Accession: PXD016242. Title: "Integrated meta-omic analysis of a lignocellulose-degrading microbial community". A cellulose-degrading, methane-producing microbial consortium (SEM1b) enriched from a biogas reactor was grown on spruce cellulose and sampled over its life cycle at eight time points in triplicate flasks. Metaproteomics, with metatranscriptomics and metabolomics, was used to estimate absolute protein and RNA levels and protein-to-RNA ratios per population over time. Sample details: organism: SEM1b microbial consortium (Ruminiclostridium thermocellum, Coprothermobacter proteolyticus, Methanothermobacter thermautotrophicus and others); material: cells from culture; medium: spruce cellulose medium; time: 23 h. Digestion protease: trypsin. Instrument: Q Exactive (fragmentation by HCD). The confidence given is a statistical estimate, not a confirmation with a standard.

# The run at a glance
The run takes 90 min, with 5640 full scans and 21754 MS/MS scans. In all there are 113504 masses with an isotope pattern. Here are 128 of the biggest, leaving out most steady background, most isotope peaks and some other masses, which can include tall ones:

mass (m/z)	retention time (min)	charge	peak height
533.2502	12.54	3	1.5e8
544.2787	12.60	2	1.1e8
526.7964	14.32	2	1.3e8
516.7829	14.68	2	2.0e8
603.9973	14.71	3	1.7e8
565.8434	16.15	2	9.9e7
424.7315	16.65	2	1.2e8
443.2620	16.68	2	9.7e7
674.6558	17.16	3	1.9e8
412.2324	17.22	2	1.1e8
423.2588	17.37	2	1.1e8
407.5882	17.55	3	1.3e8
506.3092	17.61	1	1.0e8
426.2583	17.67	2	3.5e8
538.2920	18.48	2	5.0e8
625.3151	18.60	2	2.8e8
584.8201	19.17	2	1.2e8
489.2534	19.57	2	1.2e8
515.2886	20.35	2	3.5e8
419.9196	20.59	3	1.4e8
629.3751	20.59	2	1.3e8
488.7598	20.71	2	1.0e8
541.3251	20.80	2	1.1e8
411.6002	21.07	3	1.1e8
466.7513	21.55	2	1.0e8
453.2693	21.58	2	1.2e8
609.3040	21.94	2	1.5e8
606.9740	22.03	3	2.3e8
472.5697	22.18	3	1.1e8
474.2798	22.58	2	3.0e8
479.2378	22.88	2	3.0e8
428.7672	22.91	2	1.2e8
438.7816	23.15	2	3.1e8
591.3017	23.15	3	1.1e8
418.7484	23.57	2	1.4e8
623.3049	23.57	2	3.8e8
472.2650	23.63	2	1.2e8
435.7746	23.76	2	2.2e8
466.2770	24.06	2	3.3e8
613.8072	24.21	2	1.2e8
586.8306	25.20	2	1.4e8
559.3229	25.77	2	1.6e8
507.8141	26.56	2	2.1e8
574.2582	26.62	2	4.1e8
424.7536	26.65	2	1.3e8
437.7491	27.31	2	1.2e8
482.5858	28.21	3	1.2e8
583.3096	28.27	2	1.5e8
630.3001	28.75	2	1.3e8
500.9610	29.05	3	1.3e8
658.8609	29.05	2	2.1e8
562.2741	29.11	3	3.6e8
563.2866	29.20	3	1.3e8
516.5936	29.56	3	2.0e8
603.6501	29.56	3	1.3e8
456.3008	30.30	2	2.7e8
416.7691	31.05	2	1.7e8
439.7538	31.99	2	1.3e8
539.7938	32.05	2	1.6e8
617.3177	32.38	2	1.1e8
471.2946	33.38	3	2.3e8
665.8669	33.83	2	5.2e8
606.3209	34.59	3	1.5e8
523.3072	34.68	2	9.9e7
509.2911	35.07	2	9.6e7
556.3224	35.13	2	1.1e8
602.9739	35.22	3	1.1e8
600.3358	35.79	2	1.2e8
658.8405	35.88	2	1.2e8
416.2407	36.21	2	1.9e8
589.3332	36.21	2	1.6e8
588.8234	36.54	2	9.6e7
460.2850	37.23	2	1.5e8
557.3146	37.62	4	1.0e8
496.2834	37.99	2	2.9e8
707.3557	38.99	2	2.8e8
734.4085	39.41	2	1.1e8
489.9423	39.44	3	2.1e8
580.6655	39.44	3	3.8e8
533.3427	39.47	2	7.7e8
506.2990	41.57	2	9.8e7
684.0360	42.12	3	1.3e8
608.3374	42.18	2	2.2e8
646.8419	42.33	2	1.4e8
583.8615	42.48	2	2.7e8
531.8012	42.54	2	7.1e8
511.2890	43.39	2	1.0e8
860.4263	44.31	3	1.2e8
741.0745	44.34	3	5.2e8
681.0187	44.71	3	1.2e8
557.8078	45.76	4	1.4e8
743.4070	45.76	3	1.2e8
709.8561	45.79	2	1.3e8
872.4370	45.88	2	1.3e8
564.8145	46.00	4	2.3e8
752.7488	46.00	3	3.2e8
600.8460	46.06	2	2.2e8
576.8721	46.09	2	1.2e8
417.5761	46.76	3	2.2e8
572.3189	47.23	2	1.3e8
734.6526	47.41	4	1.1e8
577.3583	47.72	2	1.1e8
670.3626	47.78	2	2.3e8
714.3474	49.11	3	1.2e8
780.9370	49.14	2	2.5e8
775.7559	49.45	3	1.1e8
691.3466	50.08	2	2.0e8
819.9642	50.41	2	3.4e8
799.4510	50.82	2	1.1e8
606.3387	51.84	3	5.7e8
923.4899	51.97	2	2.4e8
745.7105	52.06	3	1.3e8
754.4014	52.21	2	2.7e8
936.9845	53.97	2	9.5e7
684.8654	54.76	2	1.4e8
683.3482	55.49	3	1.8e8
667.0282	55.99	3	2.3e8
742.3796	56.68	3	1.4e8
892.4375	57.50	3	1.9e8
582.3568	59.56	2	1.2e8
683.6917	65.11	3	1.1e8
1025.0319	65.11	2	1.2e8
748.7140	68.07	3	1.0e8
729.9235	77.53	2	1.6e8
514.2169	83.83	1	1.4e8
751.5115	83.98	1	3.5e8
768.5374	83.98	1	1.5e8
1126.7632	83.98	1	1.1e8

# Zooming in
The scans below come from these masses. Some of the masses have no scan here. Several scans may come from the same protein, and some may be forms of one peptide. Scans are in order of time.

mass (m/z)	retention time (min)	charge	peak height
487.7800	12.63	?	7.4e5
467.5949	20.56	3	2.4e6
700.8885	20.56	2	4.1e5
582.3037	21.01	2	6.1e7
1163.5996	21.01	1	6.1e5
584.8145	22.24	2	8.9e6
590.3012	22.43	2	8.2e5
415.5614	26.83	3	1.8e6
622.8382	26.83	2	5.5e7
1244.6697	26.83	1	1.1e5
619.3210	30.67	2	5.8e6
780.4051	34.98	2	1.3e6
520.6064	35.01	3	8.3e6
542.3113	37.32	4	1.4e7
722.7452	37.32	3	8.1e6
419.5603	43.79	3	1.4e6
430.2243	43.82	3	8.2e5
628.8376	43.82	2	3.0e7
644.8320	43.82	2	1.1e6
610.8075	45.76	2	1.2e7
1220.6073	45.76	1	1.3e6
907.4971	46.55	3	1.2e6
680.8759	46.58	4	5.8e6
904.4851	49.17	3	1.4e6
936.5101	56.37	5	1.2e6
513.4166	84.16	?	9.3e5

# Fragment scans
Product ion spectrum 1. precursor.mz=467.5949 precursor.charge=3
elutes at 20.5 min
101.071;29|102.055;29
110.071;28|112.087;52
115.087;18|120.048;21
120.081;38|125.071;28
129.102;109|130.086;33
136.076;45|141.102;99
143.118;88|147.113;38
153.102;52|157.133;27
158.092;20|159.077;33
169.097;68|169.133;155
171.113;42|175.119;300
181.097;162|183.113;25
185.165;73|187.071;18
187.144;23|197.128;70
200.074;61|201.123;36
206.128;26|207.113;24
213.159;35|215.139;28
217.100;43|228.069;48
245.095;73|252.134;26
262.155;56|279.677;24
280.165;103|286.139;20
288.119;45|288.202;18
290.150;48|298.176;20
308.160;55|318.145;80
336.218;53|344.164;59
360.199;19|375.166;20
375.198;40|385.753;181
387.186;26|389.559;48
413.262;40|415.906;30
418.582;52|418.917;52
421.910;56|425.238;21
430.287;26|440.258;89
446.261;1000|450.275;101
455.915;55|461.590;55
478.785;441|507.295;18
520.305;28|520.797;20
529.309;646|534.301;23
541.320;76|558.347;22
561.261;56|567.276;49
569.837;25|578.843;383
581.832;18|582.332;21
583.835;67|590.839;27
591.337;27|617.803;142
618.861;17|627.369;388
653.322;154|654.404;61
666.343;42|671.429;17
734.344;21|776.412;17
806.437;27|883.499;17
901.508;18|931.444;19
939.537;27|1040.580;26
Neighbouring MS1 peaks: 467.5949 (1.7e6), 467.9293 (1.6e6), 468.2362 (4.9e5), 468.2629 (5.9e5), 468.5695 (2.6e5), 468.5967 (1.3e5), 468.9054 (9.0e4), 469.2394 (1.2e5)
Ranking:
1. M[Oxidation]PVTGEVLQVRR (99%)
Source protein: L-threonine 3-dehydrogenase Tdh (tdh, L7VMY8, Thermoclostridium stercorarium)
Marked peaks: 446.261 (parent-CH4SO^3) | 529.309 (y9^2) | 478.785 (y8^2) | 627.369 (y11^2) | 578.843 (y10^2) | 175.119 (y1) | 385.753 (y6^2) | 181.097 (b2-CH4SO) | 169.133 (int. PV-CO) | 280.165 (b3-CH4SO) | 450.275 (y7^2) | 541.320 (y4-NH3) | 185.165 (int. VL-CO) | 245.095 (b2) | 197.128 (int. PV) | 654.404 (y5-NH3) | 344.164 (b3) | 461.590 (parent-H2O^3) | 336.218 (y5^2) | 418.917 (y11^3+i) | 112.087 (Imm-R-NH3) | 418.582 (y11^3) | 567.276 (b6-CH4SO) | 288.119 (int. TGE) | 217.100 (a2) | 666.343 (b7-CH4SO) | 413.262 (y3-NH3) | 201.123 (int. VT) | 213.159 (int. VL) | 159.077 (int. TG) | 101.071 (Imm-Q) | 102.055 (Imm-E) | 520.305 (y9-H2O^2) | 939.537 (y8-NH3) | 387.186 (int. VTGE) | 1040.580 (y9-NH3) | 430.287 (y3) | 183.113 (int. VT-H2O) | 569.837 (y10-H2O^2) | 279.677 (y4^2) | 558.347 (y4) | 120.048 (a1) | 520.797 (y9-NH3^2) | 298.176 (int. PVT) | 158.092 (y1-NH3) | 286.139 (int. GEV) | 187.071 (int. GE) | 618.861 (y11-NH3^2) | 671.429 (y5)

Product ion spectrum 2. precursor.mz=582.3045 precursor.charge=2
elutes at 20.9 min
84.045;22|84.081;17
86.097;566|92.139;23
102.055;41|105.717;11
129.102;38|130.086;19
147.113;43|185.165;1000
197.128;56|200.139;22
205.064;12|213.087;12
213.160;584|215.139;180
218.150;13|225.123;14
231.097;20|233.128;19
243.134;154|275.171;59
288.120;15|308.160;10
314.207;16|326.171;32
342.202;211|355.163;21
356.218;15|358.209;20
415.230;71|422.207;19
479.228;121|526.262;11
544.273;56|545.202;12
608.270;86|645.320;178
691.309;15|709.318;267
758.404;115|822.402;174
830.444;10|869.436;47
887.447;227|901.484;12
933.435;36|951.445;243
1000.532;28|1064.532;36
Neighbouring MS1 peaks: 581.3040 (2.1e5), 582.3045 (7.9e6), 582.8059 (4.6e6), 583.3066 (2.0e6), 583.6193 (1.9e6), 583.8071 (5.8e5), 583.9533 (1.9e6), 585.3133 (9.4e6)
Ranking:
1. VLEITEGM[Oxidation]GAK (99%)
Source protein: L-threonine 3-dehydrogenase Tdh (tdh, L7VMY8, Thermoclostridium stercorarium)
Marked peaks: 185.165 (a2) | 213.160 (b2) | 86.097 (Imm-L/I) | 709.318 (y7) | 951.445 (y9) | 887.447 (y9-CH4SO) | 342.202 (b3) | 215.139 (int. IT) | 645.320 (y7-CH4SO) | 822.402 (y8) | 243.134 (int. LE) | 479.228 (y5) | 758.404 (y8-CH4SO) | 608.270 (y6) | 415.230 (y5-CH4SO) | 275.171 (y3) | 544.273 (y6-CH4SO) | 197.128 (int. IT-H2O) | 147.113 (y1) | 102.055 (Imm-E) | 129.102 (y1-H2O) | 933.435 (y9-H2O) | 1064.532 (y10) | 1000.532 (y10-CH4SO) | 200.139 (y2-H2O) | 84.045 (Imm-E-H2O) | 355.163 (y7^2) | 231.097 (int. TE) | 358.209 (y4-CH4SO) | 130.086 (y1-NH3) | 422.207 (y4) | 84.081 (Imm-K-NH3) | 314.207 (a3) | 288.120 (int. TEG) | 356.218 (int. LEI) | 691.309 (y7-H2O) | 225.123 (int. LE-H2O) | 218.150 (y2) | 205.064 (int. GM[Oxidation]) | 213.087 (int. TE-H2O)

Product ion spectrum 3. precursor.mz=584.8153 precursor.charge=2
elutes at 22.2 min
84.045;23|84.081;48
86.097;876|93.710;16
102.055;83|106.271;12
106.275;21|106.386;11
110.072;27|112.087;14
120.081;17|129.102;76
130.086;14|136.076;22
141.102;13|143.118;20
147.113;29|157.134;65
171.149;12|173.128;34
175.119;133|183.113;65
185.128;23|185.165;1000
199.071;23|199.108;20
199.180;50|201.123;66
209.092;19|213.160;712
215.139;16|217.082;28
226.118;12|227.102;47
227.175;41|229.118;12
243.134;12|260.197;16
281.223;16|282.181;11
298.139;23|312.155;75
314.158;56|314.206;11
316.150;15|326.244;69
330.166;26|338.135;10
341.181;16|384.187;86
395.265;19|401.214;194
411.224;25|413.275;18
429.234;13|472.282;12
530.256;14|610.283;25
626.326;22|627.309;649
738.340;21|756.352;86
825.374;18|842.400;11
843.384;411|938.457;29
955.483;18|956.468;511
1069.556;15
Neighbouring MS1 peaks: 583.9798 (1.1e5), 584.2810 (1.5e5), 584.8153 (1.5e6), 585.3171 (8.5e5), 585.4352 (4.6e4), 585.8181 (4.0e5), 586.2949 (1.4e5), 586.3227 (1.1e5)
Ranking:
1. VILSEPQ[Deamidated]PER (99%)
Source protein: L-threonine 3-dehydrogenase Tdh (tdh, L7VMY8, Thermoclostridium stercorarium)
Marked peaks: 185.165 (a2) | 86.097 (Imm-L/I) | 213.160 (b2) | 627.309 (y5) | 956.468 (y8) | 843.384 (y7) | 401.214 (y3) | 175.119 (y1) | 756.352 (y6) | 384.187 (y3-NH3) | 102.055 (Imm-E) | 312.155 (int. LSE-H2O) | 326.244 (b3) | 201.123 (int. LS) | 183.113 (int. LS-H2O) | 314.158 (y5^2) | 199.180 (int. IL-CO) | 227.102 (int. EP) | 227.175 (int. IL) | 173.128 (int. LS-CO) | 938.457 (y8-H2O) | 217.082 (int. SE) | 330.166 (int. LSE) | 610.283 (y5-NH3) | 199.071 (int. SE-H2O) | 84.045 (Imm-E-H2O) | 738.340 (y6-H2O) | 199.108 (int. EP-CO) | 209.092 (int. EP-H2O) | 395.265 (b4-H2O) | 413.275 (b4) | 825.374 (y7-H2O) | 1069.556 (y9) | 530.256 (y4) | 112.087 (Imm-R-NH3) | 314.206 (int. ILS)

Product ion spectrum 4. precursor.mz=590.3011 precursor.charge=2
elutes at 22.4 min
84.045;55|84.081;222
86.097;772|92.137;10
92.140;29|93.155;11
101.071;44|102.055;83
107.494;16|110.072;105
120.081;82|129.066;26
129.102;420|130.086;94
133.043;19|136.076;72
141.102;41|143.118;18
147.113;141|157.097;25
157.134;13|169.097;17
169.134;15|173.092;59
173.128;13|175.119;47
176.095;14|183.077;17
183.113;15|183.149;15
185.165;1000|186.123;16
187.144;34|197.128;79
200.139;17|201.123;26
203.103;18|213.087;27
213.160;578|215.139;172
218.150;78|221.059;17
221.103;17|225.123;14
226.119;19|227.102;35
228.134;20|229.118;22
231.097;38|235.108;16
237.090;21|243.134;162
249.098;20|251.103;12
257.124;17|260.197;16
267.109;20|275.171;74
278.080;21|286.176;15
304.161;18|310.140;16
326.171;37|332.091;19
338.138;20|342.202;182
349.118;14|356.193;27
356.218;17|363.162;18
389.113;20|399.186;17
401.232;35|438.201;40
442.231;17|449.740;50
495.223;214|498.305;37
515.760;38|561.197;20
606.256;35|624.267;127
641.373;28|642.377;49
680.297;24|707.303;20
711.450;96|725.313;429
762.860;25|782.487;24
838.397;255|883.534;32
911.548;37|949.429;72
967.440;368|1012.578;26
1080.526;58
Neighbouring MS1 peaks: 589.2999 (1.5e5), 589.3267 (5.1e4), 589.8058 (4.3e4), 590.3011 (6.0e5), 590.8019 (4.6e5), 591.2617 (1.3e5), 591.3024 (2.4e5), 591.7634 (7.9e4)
Relative to scan 2, this peptide measures about 15.99 Da heavier. Shared peaks include scan 2's b2, b3, y1, y2 and y3. Moved by the same mass, divided by the ion's charge: scan 2's y4 to 438.201, y5 to 495.223, y6 to 624.267, y7 to 725.313, y7^2 to 363.162.
Ranking:
1. VLEITEGM[Dioxidation]GAK (90%)
Source protein: L-threonine 3-dehydrogenase Tdh (tdh, L7VMY8, Thermoclostridium stercorarium)
Marked peaks: 185.165 (a2) | 86.097 (Imm-L/I) | 213.160 (b2) | 725.313 (y7) | 129.102 (y1-H2O) | 967.440 (y9) | 838.397 (y8) | 84.081 (Imm-K-NH3) | 495.223 (y5) | 342.202 (b3) | 215.139 (int. IT) | 243.134 (int. LE) | 147.113 (y1) | 624.267 (y6) | 130.086 (y1-NH3) | 102.055 (Imm-E) | 197.128 (int. IT-H2O) | 218.150 (y2) | 275.171 (y3) | 949.429 (y9-H2O) | 1080.526 (y10) | 84.045 (Imm-E-H2O) | 101.071 (int. GA-CO) | 438.201 (y4) | 231.097 (int. TE) | 606.256 (y6-H2O) | 187.144 (int. IT-CO) | 213.087 (int. TE-H2O) | 201.123 (y2-NH3) | 129.066 (int. GA) | 278.080 (int. GM[Dioxidation]G) | 707.303 (y7-H2O) | 363.162 (y7^2) | 203.103 (int. TE-CO) | 356.218 (int. LEI) | 221.059 (int. GM[Dioxidation]) | 200.139 (y2-H2O) | 225.123 (int. LE-H2O) | 349.118 (int. GM[Dioxidation]GA)

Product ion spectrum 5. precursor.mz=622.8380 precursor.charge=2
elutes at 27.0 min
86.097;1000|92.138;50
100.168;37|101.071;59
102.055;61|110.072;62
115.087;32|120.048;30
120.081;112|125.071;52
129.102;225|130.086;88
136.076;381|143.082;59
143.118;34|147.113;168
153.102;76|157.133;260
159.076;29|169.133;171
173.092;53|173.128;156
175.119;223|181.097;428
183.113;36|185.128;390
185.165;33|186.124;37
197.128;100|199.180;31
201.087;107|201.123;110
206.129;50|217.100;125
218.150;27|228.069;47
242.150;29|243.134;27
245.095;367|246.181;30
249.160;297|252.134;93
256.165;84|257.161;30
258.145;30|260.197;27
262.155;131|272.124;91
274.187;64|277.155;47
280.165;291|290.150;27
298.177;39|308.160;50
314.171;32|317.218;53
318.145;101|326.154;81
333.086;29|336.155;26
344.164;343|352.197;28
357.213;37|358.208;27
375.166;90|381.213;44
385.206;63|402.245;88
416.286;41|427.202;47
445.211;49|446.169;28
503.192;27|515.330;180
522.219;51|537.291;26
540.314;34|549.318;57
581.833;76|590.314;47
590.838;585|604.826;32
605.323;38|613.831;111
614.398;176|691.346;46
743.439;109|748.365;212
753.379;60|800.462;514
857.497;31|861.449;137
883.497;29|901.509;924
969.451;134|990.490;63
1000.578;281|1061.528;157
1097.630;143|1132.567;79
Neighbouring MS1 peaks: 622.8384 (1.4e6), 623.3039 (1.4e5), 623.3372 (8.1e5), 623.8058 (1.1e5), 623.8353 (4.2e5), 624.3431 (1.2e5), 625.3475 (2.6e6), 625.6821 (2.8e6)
Relative to scan 1, the neutral mass is about 156.10 Da lighter. Recurring here: scan 1's b2, b3 and y1. Shifted by that mass, divided by the ion's charge: scan 1's y3 to 274.187 (y2 here), y4 to 402.245 (y3 here), y5 to 515.330 (y4 here), y11^2 to 549.318 (y10^2 here).
Ranking:
1. M[Oxidation]PVTGEVLQVR (99%)
Source protein: L-threonine 3-dehydrogenase Tdh (tdh, L7VMY8, Thermoclostridium stercorarium)
Marked peaks: 86.097 (Imm-L/I) | 901.509 (y8) | 590.838 (parent-CH4SO^2) | 800.462 (y7) | 181.097 (b2-CH4SO) | 245.095 (b2) | 344.164 (b3) | 280.165 (b3-CH4SO) | 1000.578 (y9) | 175.119 (y1) | 515.330 (y4) | 614.398 (y5) | 169.133 (int. PV-CO) | 173.128 (int. VT-CO) | 1097.630 (y10) | 217.100 (a2) | 613.831 (parent-H2O^2) | 201.123 (int. VT) | 743.439 (y6) | 197.128 (int. PV) | 402.245 (y3) | 326.154 (b3-H2O) | 274.187 (y2) | 102.055 (Imm-E) | 101.071 (Imm-Q) | 549.318 (y10^2) | 445.211 (b4) | 427.202 (b4-H2O) | 381.213 (b4-CH4SO) | 298.177 (int. PVT) | 183.113 (int. VT-H2O) | 540.314 (y10-H2O^2) | 120.048 (a1) | 257.161 (y2-NH3) | 258.145 (int. VTG) | 883.497 (y8-H2O) | 159.076 (int. TG) | 242.150 (int. LQ)

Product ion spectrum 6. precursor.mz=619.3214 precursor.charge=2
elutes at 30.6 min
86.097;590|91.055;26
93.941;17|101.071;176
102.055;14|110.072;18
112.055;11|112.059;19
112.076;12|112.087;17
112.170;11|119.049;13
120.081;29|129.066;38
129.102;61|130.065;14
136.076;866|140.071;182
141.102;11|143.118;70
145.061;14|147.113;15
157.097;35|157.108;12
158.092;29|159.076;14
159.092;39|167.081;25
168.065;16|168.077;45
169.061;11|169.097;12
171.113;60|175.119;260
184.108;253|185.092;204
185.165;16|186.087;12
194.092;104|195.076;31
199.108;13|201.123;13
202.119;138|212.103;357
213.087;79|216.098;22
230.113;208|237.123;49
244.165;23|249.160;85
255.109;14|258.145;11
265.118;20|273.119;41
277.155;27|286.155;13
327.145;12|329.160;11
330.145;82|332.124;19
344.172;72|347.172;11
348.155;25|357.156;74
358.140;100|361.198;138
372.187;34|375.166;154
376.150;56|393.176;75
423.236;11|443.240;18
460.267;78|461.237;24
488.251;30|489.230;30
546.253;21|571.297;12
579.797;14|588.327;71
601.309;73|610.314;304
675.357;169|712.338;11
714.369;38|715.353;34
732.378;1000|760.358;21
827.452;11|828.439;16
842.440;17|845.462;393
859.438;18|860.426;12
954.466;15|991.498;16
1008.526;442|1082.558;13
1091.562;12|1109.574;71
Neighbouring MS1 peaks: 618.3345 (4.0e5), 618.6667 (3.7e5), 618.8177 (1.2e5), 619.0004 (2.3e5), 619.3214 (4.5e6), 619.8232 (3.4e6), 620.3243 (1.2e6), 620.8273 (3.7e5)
Ranking:
1. QTYLGSQVWR (99%)
Source protein: L-threonine 3-dehydrogenase Tdh (tdh, L7VMY8, Thermoclostridium stercorarium)
Marked peaks: 732.378 (y6) | 136.076 (Imm-Y) | 86.097 (Imm-L/I) | 1008.526 (y8) | 845.462 (y7) | 212.103 (b2-H2O) | 610.314 (parent-H2O^2) | 175.119 (y1) | 230.113 (b2) | 101.071 (a1) | 675.357 (y5) | 375.166 (b3-H2O) | 361.198 (y2) | 202.119 (a2) | 249.160 (int. YL-CO) | 213.087 (b2-NH3) | 460.267 (y3) | 393.176 (b3) | 344.172 (y2-NH3) | 1109.574 (y9) | 588.327 (y4) | 143.118 (int. LG-CO) | 171.113 (int. LG) | 376.150 (b3-NH3) | 237.123 (int. TY-CO) | 273.119 (int. GSQ) | 159.092 (Imm-W) | 714.369 (y6-H2O) | 715.353 (y6-NH3) | 372.187 (int. GSQV) | 489.230 (b4-NH3) | 488.251 (b4-H2O) | 158.092 (y1-NH3) | 277.155 (int. YL) | 216.098 (int. SQ) | 760.358 (b7-H2O) | 546.253 (b5-NH3) | 265.118 (int. TY) | 443.240 (y3-NH3) | 859.438 (b8-H2O) | 112.087 (Imm-R-NH3) | 828.439 (y7-NH3) | 991.498 (y8-NH3) | 255.109 (int. GSQ-H2O) | 145.061 (int. GS) | 286.155 (int. VW) | 1091.562 (y9-H2O) | 157.108 (y1-H2O) | 571.297 (y4-NH3) | 258.145 (int. LGS) | 423.236 (y7^2) | 827.452 (y7-H2O)

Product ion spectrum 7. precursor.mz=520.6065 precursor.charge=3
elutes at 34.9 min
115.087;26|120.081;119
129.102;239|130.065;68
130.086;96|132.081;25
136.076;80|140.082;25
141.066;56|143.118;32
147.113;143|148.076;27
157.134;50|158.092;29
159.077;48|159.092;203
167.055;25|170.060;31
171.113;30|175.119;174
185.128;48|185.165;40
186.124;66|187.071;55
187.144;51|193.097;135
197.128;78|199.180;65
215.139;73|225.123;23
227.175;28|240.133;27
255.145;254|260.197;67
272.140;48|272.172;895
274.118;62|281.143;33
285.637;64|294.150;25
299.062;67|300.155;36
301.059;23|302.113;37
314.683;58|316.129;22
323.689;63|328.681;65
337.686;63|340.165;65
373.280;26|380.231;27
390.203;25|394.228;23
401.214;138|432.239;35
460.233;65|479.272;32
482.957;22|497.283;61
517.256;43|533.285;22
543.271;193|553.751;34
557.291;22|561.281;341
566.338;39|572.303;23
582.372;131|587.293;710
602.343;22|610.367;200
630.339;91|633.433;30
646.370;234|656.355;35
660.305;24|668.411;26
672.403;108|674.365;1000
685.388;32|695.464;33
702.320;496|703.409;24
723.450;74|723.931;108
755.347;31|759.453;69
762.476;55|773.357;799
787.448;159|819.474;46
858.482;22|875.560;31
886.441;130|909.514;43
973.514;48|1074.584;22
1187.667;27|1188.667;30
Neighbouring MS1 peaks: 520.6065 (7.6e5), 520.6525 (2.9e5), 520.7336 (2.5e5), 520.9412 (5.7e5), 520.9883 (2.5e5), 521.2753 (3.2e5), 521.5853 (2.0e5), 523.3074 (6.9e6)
Ranking:
1. M[Oxidation]RGVTLIADWEPR (99%)
Source protein: L-threonine 3-dehydrogenase Tdh (tdh, L7VMY8, Thermoclostridium stercorarium)
Marked peaks: 674.365 (b6) | 272.172 (y2) | 773.357 (y6) | 587.293 (y4) | 702.320 (y5) | 561.281 (b5) | 255.145 (y2-NH3) | 646.370 (a6) | 159.092 (Imm-W) | 610.367 (b6-CH4SO) | 543.271 (b5-H2O) | 175.119 (y1) | 787.448 (b7) | 401.214 (y3) | 886.441 (y7) | 197.128 (int. TL-H2O) | 723.450 (b7-CH4SO) | 215.139 (int. TL) | 759.453 (a7) | 199.180 (int. LI-CO) | 328.681 (b6-H2O^2) | 460.233 (b4) | 285.637 (y4-NH3^2) | 337.686 (b6^2) | 274.118 (int. DW-CO) | 497.283 (b5-CH4SO) | 187.071 (int. AD) | 187.144 (int. TL-CO) | 157.134 (int. IA-CO) | 973.514 (b9) | 185.128 (int. IA) | 272.140 (b5-H2O^2) | 159.077 (int. AD-CO) | 909.514 (b9-CH4SO) | 302.113 (int. DW) | 300.155 (int. IAD) | 656.355 (b6-H2O) | 432.239 (a4) | 281.143 (b5^2) | 755.347 (y6-H2O) | 158.092 (y1-NH3) | 227.175 (int. LI) | 294.150 (y4^2) | 394.228 (b7^2) | 533.285 (a5) | 858.482 (b8) | 316.129 (int. WE)

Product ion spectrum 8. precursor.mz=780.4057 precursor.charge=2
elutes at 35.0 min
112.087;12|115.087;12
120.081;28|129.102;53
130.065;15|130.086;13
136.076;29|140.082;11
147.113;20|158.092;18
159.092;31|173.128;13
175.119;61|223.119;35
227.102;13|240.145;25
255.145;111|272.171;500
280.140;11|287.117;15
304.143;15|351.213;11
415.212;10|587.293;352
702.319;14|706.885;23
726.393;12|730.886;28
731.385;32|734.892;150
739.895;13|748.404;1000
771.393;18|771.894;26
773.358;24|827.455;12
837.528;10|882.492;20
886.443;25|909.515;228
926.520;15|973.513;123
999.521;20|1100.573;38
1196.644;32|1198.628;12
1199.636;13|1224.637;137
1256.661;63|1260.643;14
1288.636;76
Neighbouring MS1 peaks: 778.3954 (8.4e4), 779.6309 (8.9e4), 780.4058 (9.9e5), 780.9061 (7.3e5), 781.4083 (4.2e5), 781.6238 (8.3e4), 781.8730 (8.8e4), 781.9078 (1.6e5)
Same neutral mass as scan 7, in a different charge state and at about the same time. The peaks in common include that scan's b9, y1, y2, y4, y5, y6 and y7.
Ranking:
1. M[Oxidation]RGVTLIADWEPR (99%)
Source protein: L-threonine 3-dehydrogenase Tdh (tdh, L7VMY8, Thermoclostridium stercorarium)
Marked peaks: 748.404 (parent-CH4SO^2) | 272.171 (y2) | 587.293 (y4) | 909.515 (b9-CH4SO) | 1224.637 (b11-CH4SO) | 973.513 (b9) | 255.145 (y2-NH3) | 1288.636 (b11) | 1256.661 (y11) | 175.119 (y1) | 1100.573 (y9) | 159.092 (Imm-W) | 771.894 (parent-NH3^2) | 886.443 (y7) | 240.145 (b2-CH4SO) | 773.358 (y6) | 706.885 (y12^2) | 999.521 (y8) | 771.393 (parent-H2O^2) | 158.092 (y1-NH3) | 287.117 (b2-NH3) | 304.143 (b2) | 1260.643 (a11) | 702.319 (y5) | 227.102 (int. EP) | 1199.636 (y10) | 112.087 (Imm-R-NH3)

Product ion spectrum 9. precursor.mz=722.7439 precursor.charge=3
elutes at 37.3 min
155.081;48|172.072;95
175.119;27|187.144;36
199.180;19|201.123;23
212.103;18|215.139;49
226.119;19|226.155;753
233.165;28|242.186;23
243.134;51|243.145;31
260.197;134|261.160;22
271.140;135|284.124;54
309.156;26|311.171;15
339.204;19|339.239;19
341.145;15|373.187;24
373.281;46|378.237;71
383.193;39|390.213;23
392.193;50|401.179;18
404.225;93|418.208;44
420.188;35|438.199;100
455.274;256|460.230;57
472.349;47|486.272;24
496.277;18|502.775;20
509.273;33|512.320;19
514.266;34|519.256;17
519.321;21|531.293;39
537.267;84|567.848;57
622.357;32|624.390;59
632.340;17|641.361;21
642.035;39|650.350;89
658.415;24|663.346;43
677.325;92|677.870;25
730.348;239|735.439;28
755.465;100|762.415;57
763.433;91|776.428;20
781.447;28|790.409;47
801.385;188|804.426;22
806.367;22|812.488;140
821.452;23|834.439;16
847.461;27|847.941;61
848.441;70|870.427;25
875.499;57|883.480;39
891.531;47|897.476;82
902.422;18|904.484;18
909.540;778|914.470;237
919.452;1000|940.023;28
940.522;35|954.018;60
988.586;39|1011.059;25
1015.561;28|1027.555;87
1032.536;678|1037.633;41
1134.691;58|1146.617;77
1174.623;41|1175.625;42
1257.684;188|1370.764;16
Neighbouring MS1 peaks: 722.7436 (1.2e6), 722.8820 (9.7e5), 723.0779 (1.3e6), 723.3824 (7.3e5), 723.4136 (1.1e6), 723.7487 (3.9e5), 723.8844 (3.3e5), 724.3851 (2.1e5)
Ranking: unknown

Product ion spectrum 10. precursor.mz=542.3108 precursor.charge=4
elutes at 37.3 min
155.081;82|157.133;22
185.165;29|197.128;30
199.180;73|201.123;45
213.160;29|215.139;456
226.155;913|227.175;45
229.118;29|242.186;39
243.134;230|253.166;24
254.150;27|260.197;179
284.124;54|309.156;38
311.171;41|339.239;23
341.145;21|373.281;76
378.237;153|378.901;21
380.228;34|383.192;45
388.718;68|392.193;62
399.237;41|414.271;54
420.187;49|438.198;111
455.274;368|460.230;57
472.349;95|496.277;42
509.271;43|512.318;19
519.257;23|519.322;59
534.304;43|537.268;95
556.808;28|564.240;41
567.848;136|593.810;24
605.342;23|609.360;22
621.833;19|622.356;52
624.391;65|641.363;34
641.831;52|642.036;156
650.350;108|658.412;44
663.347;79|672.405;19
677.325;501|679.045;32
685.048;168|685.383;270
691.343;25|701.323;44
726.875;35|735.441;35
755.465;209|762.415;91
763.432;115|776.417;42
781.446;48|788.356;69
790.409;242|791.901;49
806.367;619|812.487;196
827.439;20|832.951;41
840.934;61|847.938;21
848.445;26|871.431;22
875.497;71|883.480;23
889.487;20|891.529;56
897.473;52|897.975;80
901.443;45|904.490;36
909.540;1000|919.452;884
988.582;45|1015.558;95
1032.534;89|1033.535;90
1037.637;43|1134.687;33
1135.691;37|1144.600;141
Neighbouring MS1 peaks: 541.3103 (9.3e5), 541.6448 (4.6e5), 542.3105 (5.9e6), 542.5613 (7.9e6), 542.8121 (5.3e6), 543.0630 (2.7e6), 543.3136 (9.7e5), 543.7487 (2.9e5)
Ranking: none found

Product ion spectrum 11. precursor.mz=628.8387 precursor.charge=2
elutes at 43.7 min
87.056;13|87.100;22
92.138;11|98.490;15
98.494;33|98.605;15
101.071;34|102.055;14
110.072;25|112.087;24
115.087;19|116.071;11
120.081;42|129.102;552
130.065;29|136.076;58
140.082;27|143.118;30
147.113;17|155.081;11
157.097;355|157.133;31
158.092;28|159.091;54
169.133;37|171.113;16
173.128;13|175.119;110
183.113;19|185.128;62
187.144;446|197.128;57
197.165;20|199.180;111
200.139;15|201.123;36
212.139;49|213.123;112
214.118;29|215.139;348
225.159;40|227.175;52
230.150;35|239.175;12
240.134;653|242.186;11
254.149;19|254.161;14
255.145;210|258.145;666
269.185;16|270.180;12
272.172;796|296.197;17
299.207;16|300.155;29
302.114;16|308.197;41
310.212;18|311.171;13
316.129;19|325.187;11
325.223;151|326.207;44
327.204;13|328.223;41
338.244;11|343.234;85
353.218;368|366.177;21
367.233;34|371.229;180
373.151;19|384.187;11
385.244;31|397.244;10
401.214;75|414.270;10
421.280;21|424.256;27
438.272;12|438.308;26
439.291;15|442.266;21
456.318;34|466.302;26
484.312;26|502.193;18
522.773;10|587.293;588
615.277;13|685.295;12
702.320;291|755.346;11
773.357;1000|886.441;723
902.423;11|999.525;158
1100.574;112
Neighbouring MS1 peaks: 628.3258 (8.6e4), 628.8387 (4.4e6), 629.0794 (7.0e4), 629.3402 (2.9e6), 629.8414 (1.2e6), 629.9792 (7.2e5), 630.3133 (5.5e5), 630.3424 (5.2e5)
Compared with scan 8, the neutral mass is about 303.13 Da lighter. Recurring here: that scan's y1, y2, y4, y5, y6, y7, y8 and y9.
Ranking:
1. GVTLIADWEPR (99%)
Source protein: L-threonine 3-dehydrogenase Tdh (tdh, L7VMY8, Thermoclostridium stercorarium)
Marked peaks: 773.357 (y6) | 272.172 (y2) | 886.441 (y7) | 258.145 (b3) | 240.134 (b3-H2O) | 587.293 (y4) | 129.102 (a2) | 187.144 (int. TL-CO) | 353.218 (b4-H2O) | 157.097 (b2) | 215.139 (int. TL) | 702.320 (y5) | 255.145 (y2-NH3) | 371.229 (b4) | 999.525 (y8) | 1100.574 (y9) | 199.180 (int. LI-CO) | 175.119 (y1) | 343.234 (a4) | 401.214 (y3) | 185.128 (int. IA) | 197.128 (int. TL-H2O) | 159.091 (Imm-W) | 227.175 (int. LI) | 328.223 (int. TLI) | 201.123 (int. VT) | 230.150 (a3) | 456.318 (a5) | 157.133 (int. IA-CO) | 300.155 (int. IAD) | 158.092 (y1-NH3) | 466.302 (b5-H2O) | 484.312 (b5) | 112.087 (Imm-R-NH3) | 373.151 (int. ADW) | 183.113 (int. VT-H2O) | 316.129 (int. WE) | 502.193 (int. ADWE) | 310.212 (int. TLI-H2O) | 302.114 (int. DW) | 254.161 (y2-H2O) | 102.055 (Imm-E) | 173.128 (int. VT-CO) | 685.295 (y5-NH3) | 755.346 (y6-H2O) | 384.187 (y3-NH3)

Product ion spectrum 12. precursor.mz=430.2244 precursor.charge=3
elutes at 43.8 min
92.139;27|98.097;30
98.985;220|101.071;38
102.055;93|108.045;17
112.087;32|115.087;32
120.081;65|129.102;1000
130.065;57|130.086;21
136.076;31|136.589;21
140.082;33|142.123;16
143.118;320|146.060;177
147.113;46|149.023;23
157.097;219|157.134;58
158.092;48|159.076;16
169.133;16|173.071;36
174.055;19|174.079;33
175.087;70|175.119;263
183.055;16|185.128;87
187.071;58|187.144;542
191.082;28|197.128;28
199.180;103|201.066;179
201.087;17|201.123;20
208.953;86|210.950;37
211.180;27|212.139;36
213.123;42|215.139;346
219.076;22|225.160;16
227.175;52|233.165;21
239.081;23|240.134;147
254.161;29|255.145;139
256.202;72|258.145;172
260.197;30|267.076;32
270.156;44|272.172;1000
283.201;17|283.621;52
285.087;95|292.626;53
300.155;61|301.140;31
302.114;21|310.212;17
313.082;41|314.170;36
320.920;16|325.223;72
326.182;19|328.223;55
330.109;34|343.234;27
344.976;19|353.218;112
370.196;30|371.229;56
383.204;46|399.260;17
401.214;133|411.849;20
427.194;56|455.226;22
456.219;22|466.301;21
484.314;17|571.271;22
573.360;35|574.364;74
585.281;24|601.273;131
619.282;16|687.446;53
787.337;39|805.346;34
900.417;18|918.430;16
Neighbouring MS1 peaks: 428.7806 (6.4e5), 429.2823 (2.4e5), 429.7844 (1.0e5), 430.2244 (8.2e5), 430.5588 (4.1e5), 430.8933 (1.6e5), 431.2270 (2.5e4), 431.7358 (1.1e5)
Compared with scan 11, the neutral mass is about 31.99 Da heavier. Shared peaks include that scan's b2, b3, b4, b5, y1, y2 and y3. Shifted by that mass: scan 11's y4 to 619.282, y6 to 805.346, y7 to 918.430.
Ranking:
1. GVTLIADW[Dioxidation]EPR (90%)
Source protein: L-threonine 3-dehydrogenase Tdh (tdh, L7VMY8, Thermoclostridium stercorarium)
Marked peaks: 129.102 (a2) | 272.172 (y2) | 187.144 (int. TL-CO) | 215.139 (int. TL) | 175.119 (y1) | 157.097 (b2) | 258.145 (b3) | 240.134 (b3-H2O) | 255.145 (y2-NH3) | 401.214 (y3) | 601.273 (y4-H2O) | 353.218 (b4-H2O) | 199.180 (int. LI-CO) | 102.055 (Imm-E) | 185.128 (int. IA) | 300.155 (int. IAD) | 157.134 (int. IA-CO) | 187.071 (int. AD) | 371.229 (b4) | 328.223 (int. TLI) | 227.175 (int. LI) | 158.092 (y1-NH3) | 383.204 (y3-H2O) | 787.337 (y6-H2O) | 805.346 (y6) | 112.087 (Imm-R-NH3) | 301.140 (y4-H2O^2) | 254.161 (y2-H2O) | 197.128 (int. TL-H2O) | 343.234 (a4) | 466.301 (b5-H2O) | 136.589 (y2^2) | 201.123 (int. VT) | 900.417 (y7-H2O) | 484.314 (b5) | 310.212 (int. TLI-H2O) | 399.260 (int. TLIA) | 918.430 (y7) | 619.282 (y4) | 159.076 (int. AD-CO)

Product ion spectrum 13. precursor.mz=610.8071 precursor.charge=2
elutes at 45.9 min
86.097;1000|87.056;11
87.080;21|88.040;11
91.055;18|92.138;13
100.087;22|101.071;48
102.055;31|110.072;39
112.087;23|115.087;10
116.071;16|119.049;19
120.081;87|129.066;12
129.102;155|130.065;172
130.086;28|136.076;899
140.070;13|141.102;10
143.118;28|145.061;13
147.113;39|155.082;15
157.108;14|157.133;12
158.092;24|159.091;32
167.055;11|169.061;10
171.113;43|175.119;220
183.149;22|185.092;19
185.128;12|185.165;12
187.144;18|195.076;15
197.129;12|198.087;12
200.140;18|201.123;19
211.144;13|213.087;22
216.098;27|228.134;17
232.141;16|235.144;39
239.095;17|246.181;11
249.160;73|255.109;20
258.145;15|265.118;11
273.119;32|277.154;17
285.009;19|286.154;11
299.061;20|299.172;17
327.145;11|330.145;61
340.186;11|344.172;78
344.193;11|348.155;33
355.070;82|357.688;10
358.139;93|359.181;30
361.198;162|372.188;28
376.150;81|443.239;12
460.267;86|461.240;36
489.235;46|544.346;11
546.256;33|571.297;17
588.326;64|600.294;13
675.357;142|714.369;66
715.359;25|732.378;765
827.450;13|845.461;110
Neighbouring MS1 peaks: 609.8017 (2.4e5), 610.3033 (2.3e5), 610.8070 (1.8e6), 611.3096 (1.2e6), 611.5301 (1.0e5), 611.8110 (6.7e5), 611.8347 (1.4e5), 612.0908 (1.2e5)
Compared with scan 6, the neutral mass is about 17.03 Da lighter. Recurring here: that scan's y1, y2, y3, y4, y5, y6 and y7. Moved by the same mass: scan 6's b2 to 213.087, b3 to 376.150.
Ranking:
1. [Gln->pyro-Glu]-QTYLGSQVWR (99%)
Source protein: L-threonine 3-dehydrogenase Tdh (tdh, L7VMY8, Thermoclostridium stercorarium)
Marked peaks: 86.097 (Imm-L/I) | 136.076 (Imm-Y) | 732.378 (y6) | 175.119 (y1) | 361.198 (y2) | 675.357 (y5) | 845.461 (y7) | 358.139 (b3-H2O) | 460.267 (y3) | 376.150 (b3) | 344.172 (y2-NH3) | 249.160 (int. YL-CO) | 714.369 (y6-H2O) | 588.326 (y4) | 101.071 (Imm-Q) | 489.235 (b4) | 171.113 (int. LG) | 461.240 (a4) | 348.155 (a3) | 546.256 (b5) | 159.091 (Imm-W) | 273.119 (int. GSQ) | 143.118 (int. LG-CO) | 372.188 (int. GSQV) | 216.098 (int. SQ) | 715.359 (y6-NH3) | 158.092 (y1-NH3) | 112.087 (Imm-R-NH3) | 213.087 (b2) | 255.109 (int. GSQ-H2O) | 185.092 (a2) | 200.140 (int. QV-CO) | 571.297 (y4-NH3) | 277.154 (int. YL) | 228.134 (int. QV) | 195.076 (b2-H2O) | 258.145 (int. LGS) | 157.108 (y1-H2O) | 827.450 (y7-H2O) | 145.061 (int. GS) | 443.239 (y3-NH3) | 198.087 (int. SQ-H2O) | 265.118 (int. TY) | 286.154 (int. VW) | 357.688 (y6-H2O^2)

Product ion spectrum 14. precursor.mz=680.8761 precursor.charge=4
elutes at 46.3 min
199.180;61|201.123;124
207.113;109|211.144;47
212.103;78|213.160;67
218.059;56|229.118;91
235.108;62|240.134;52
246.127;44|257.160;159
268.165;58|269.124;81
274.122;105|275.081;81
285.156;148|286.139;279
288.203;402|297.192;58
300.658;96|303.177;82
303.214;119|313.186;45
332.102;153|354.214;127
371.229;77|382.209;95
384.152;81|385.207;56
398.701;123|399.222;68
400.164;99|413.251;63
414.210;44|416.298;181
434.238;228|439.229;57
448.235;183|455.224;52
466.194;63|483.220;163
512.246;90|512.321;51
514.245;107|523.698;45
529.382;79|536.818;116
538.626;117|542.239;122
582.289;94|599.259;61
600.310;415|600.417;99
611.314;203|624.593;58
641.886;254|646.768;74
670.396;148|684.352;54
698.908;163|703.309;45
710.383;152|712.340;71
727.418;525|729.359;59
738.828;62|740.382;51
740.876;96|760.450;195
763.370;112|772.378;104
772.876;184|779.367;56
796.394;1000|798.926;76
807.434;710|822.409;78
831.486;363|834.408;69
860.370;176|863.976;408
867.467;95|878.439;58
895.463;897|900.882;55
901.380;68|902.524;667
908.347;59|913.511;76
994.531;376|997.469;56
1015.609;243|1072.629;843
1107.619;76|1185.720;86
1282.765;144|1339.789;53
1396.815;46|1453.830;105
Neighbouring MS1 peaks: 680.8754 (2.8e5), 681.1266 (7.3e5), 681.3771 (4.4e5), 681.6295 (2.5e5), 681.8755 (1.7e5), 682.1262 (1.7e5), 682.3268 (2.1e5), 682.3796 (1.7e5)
Ranking:
1. GGGIKPGDNVVIC[Carbamidomethyl]GGGPIGIAAC[Carbamidomethyl]AILKR (99%)
Source protein: L-threonine 3-dehydrogenase Tdh (tdh, L7VMY8, Thermoclostridium stercorarium)
Marked peaks: 796.394 (b9) | 895.463 (b10) | 1072.629 (y10) | 807.434 (y16^2) | 902.524 (y8) | 727.418 (y15^2) | 863.976 (y17^2) | 994.531 (b11) | 831.486 (y7) | 641.886 (y12^2) | 1015.609 (y9) | 760.450 (y6) | 448.235 (b10^2) | 416.298 (y3) | 483.220 (int. PGDNV) | 698.908 (y14^2) | 257.160 (a4) | 332.102 (int. C[Carbamidomethyl]GGG) | 670.396 (y13^2) | 285.156 (b4) | 1282.765 (y12) | 398.701 (b9^2) | 303.214 (y2) | 538.626 (y16^3) | 536.818 (y10^2) | 274.122 (int. IC[Carbamidomethyl]) | 1453.830 (y15) | 600.417 (y5) | 867.467 (a10) | 582.289 (int. PGDNVV) | 1185.720 (y11) | 384.152 (int. PGDN) | 269.124 (int. GGGP) | 275.081 (int. C[Carbamidomethyl]GG) | 529.382 (y4) | 212.103 (int. GGP) | 798.926 (y16-NH3^2) | 913.511 (y18^2) | 1107.619 (b12) | 213.160 (int. VI) | 413.251 (b5) | 268.165 (int. GPI) | 878.439 (b10-NH3) | 439.229 (b10-H2O^2) | 218.059 (int. C[Carbamidomethyl]G) | 779.367 (b9-NH3) | 1339.789 (y13) | 211.144 (int. PI) | 1396.815 (y14) | 313.186 (int. NVV) | 246.127 (int. IC[Carbamidomethyl]-CO)

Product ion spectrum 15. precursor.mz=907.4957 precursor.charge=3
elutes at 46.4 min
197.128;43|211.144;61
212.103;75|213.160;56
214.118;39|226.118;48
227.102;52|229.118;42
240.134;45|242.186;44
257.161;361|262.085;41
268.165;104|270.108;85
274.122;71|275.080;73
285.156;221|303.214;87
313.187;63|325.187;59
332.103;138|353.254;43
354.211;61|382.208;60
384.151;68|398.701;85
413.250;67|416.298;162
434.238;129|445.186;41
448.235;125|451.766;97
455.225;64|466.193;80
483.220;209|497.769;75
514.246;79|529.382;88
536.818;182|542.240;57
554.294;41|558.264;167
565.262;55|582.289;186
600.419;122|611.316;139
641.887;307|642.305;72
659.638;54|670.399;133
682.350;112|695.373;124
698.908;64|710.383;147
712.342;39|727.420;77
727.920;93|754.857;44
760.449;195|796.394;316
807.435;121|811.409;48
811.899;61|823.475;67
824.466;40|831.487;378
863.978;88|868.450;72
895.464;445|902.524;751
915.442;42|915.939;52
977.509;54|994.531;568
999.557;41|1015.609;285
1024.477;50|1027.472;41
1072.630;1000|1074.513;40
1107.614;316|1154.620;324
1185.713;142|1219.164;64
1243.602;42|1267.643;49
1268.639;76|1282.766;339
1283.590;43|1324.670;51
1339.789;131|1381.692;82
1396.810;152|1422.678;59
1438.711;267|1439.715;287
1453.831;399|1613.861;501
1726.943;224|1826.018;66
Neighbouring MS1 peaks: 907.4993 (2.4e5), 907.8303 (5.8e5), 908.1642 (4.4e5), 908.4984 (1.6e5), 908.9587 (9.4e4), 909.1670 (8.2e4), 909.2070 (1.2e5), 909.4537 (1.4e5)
Same neutral mass as scan 14, at another charge and at about the same time. Recurring here: scan 14's y13, y13^2, y14, y14^2, y15, y15^2, y16^2 and y17^2.
Ranking:
1. GGGIKPGDNVVIC[Carbamidomethyl]GGGPIGIAAC[Carbamidomethyl]AILKR (99%)
Source protein: L-threonine 3-dehydrogenase Tdh (tdh, L7VMY8, Thermoclostridium stercorarium)
Marked peaks: 1072.630 (y10) | 902.524 (y8) | 994.531 (b11) | 1613.861 (y16) | 895.464 (b10) | 1453.831 (y15) | 831.487 (y7) | 257.161 (a4) | 1282.766 (y12) | 1154.620 (y23^2) | 796.394 (b9) | 1107.614 (b12) | 641.887 (y12^2) | 1439.715 (b16+i) | 1015.609 (y9) | 1438.711 (b16) | 1726.943 (y17) | 285.156 (b4) | 483.220 (int. PGDNV) | 760.449 (y6) | 582.289 (int. PGDNVV) | 536.818 (y10^2) | 416.298 (y3) | 1396.810 (y14) | 1185.713 (y11) | 332.103 (int. C[Carbamidomethyl]GGG) | 670.399 (y13^2) | 1339.789 (y13) | 448.235 (b10^2) | 600.419 (y5) | 807.435 (y16^2) | 682.350 (b8) | 268.165 (int. GPI) | 451.766 (y8^2) | 727.920 (y15^2+i) | 529.382 (y4) | 863.978 (y17^2) | 303.214 (y2) | 398.701 (b9^2) | 270.108 (int. PGD) | 1381.692 (b15) | 727.420 (y15^2) | 1268.639 (b13+i) | 497.769 (b11^2) | 212.103 (int. GGP) | 275.080 (int. C[Carbamidomethyl]GG) | 274.122 (int. IC[Carbamidomethyl]) | 384.151 (int. PGDN) | 413.250 (b5) | 1826.018 (y18) | 698.908 (y14^2) | 313.187 (int. NVV) | 211.144 (int. PI) | 325.187 (int. GGPI) | 213.160 (int. VI) | 977.509 (b11-NH3) | 1324.670 (b14) | 1267.643 (b13) | 242.186 (int. IK) | 214.118 (int. NV)

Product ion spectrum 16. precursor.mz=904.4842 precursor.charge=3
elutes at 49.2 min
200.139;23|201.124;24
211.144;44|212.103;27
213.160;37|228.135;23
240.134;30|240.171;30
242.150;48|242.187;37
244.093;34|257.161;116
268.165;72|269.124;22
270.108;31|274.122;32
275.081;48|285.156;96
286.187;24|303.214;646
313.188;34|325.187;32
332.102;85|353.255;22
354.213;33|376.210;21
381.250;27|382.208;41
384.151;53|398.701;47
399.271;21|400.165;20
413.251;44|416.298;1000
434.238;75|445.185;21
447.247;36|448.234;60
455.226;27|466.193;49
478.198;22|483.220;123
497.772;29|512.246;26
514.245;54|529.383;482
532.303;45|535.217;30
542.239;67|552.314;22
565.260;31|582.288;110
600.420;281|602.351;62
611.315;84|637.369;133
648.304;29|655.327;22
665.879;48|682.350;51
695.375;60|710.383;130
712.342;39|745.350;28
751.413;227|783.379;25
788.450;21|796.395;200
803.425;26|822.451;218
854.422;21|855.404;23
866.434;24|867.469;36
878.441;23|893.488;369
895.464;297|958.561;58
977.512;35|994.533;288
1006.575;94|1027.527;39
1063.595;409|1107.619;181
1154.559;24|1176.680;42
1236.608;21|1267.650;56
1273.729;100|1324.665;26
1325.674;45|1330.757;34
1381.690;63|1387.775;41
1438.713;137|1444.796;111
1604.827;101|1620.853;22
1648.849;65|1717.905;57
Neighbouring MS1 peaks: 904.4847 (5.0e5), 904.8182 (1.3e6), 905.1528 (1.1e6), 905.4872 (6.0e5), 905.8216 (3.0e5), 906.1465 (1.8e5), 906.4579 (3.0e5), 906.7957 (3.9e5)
Compared with scan 15, the neutral mass is about 9.03 Da lighter. The peaks in common include scan 15's b13, b14, b15, b16, y2, y3, y4 and y5. Moved by the same mass, divided by the ion's charge: scan 15's y6 to 751.413, y7 to 822.451, y8 to 893.488, y8^2 to 447.247, y9 to 1006.575.
Ranking:
1. GGGIKPGDNVVIC[Carbamidomethyl]GGGPIGIAAC[Trioxidation]AILKR (90%)
Source protein: L-threonine 3-dehydrogenase Tdh (tdh, L7VMY8, Thermoclostridium stercorarium)
Marked peaks: 416.298 (y3) | 303.214 (y2) | 529.383 (y4) | 1063.595 (y10) | 893.488 (y8) | 895.464 (b10) | 994.533 (b11) | 600.420 (y5) | 751.413 (y6) | 822.451 (y7) | 796.395 (b9) | 1107.619 (b12) | 1438.713 (b16) | 637.369 (y12^2) | 483.220 (int. PGDNV) | 257.161 (a4) | 1444.796 (y15) | 582.288 (int. PGDNVV) | 1604.827 (y16) | 1273.729 (y12) | 285.156 (b4) | 1006.575 (y9) | 332.102 (int. C[Carbamidomethyl]GGG) | 268.165 (int. GPI) | 1648.849 (b18) | 1381.690 (b15) | 448.234 (b10^2) | 1717.905 (y17) | 1267.650 (b13) | 384.151 (int. PGDN) | 682.350 (b8) | 275.081 (int. C[Carbamidomethyl]GG) | 665.879 (y13^2) | 242.150 (int. GIA) | 398.701 (b9^2) | 532.303 (y10^2) | 211.144 (int. PI) | 413.251 (b5) | 1176.680 (y11) | 1387.775 (y14) | 242.187 (int. IK) | 213.160 (int. VI) | 867.469 (a10) | 447.247 (y8^2) | 977.512 (b11-NH3) | 313.188 (int. NVV) | 1330.757 (y13) | 274.122 (int. IC[Carbamidomethyl]) | 325.187 (int. GGPI) | 270.108 (int. PGD) | 497.772 (b11^2) | 212.103 (int. GGP) | 381.250 (int. PIGI) | 1324.665 (b14) | 286.187 (y2-NH3) | 200.139 (y3-NH3^2) | 878.441 (b10-NH3) | 228.135 (int. GGI) | 269.124 (int. GGGP) | 1620.853 (a18) | 376.210 (y6^2) | 399.271 (y3-NH3)

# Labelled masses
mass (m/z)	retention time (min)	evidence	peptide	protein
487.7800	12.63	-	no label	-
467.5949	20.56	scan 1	M[Oxidation]PVTGEVLQVRR	tdh
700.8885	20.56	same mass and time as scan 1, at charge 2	M[Oxidation]PVTGEVLQVRR	tdh
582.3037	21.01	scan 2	VLEITEGM[Oxidation]GAK	tdh
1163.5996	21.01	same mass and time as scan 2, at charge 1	VLEITEGM[Oxidation]GAK	tdh
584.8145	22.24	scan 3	VILSEPQ[Deamidated]PER	tdh
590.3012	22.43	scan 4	VLEITEGM[Dioxidation]GAK	tdh
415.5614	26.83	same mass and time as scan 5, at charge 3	M[Oxidation]PVTGEVLQVR	tdh
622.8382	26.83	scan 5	M[Oxidation]PVTGEVLQVR	tdh
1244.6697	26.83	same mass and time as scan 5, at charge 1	M[Oxidation]PVTGEVLQVR	tdh
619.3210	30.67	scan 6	QTYLGSQVWR	tdh
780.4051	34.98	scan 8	M[Oxidation]RGVTLIADWEPR	tdh
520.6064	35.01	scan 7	M[Oxidation]RGVTLIADWEPR	tdh
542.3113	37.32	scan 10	no label	-
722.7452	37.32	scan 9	no label	-
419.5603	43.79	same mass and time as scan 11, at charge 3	GVTLIADWEPR	tdh
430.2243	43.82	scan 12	GVTLIADW[Dioxidation]EPR	tdh
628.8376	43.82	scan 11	GVTLIADWEPR	tdh
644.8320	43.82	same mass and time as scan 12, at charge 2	GVTLIADW[Dioxidation]EPR	tdh
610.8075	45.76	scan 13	[Gln->pyro-Glu]-QTYLGSQVWR	tdh
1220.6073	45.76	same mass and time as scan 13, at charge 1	[Gln->pyro-Glu]-QTYLGSQVWR	tdh
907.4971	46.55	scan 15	GGGIKPGDNVVIC[Carbamidomethyl]GGGPIGIAAC[Carbamidomethyl]AILKR	tdh
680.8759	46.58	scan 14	GGGIKPGDNVVIC[Carbamidomethyl]GGGPIGIAAC[Carbamidomethyl]AILKR	tdh
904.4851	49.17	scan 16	GGGIKPGDNVVIC[Carbamidomethyl]GGGPIGIAAC[Trioxidation]AILKR	tdh
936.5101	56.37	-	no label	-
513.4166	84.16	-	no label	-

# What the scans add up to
- Scans 1, 2, 3, 4, 5, 6, 7, 8, 11, 12, 13, 14, 15 and 16: 8 peptides of L-threonine 3-dehydrogenase Tdh (tdh, L7VMY8, Thermoclostridium stercorarium). These scans cover residues 5-17, 31-40, 210-237, 243-252, 276-286 and 326-337 of its 399 residues.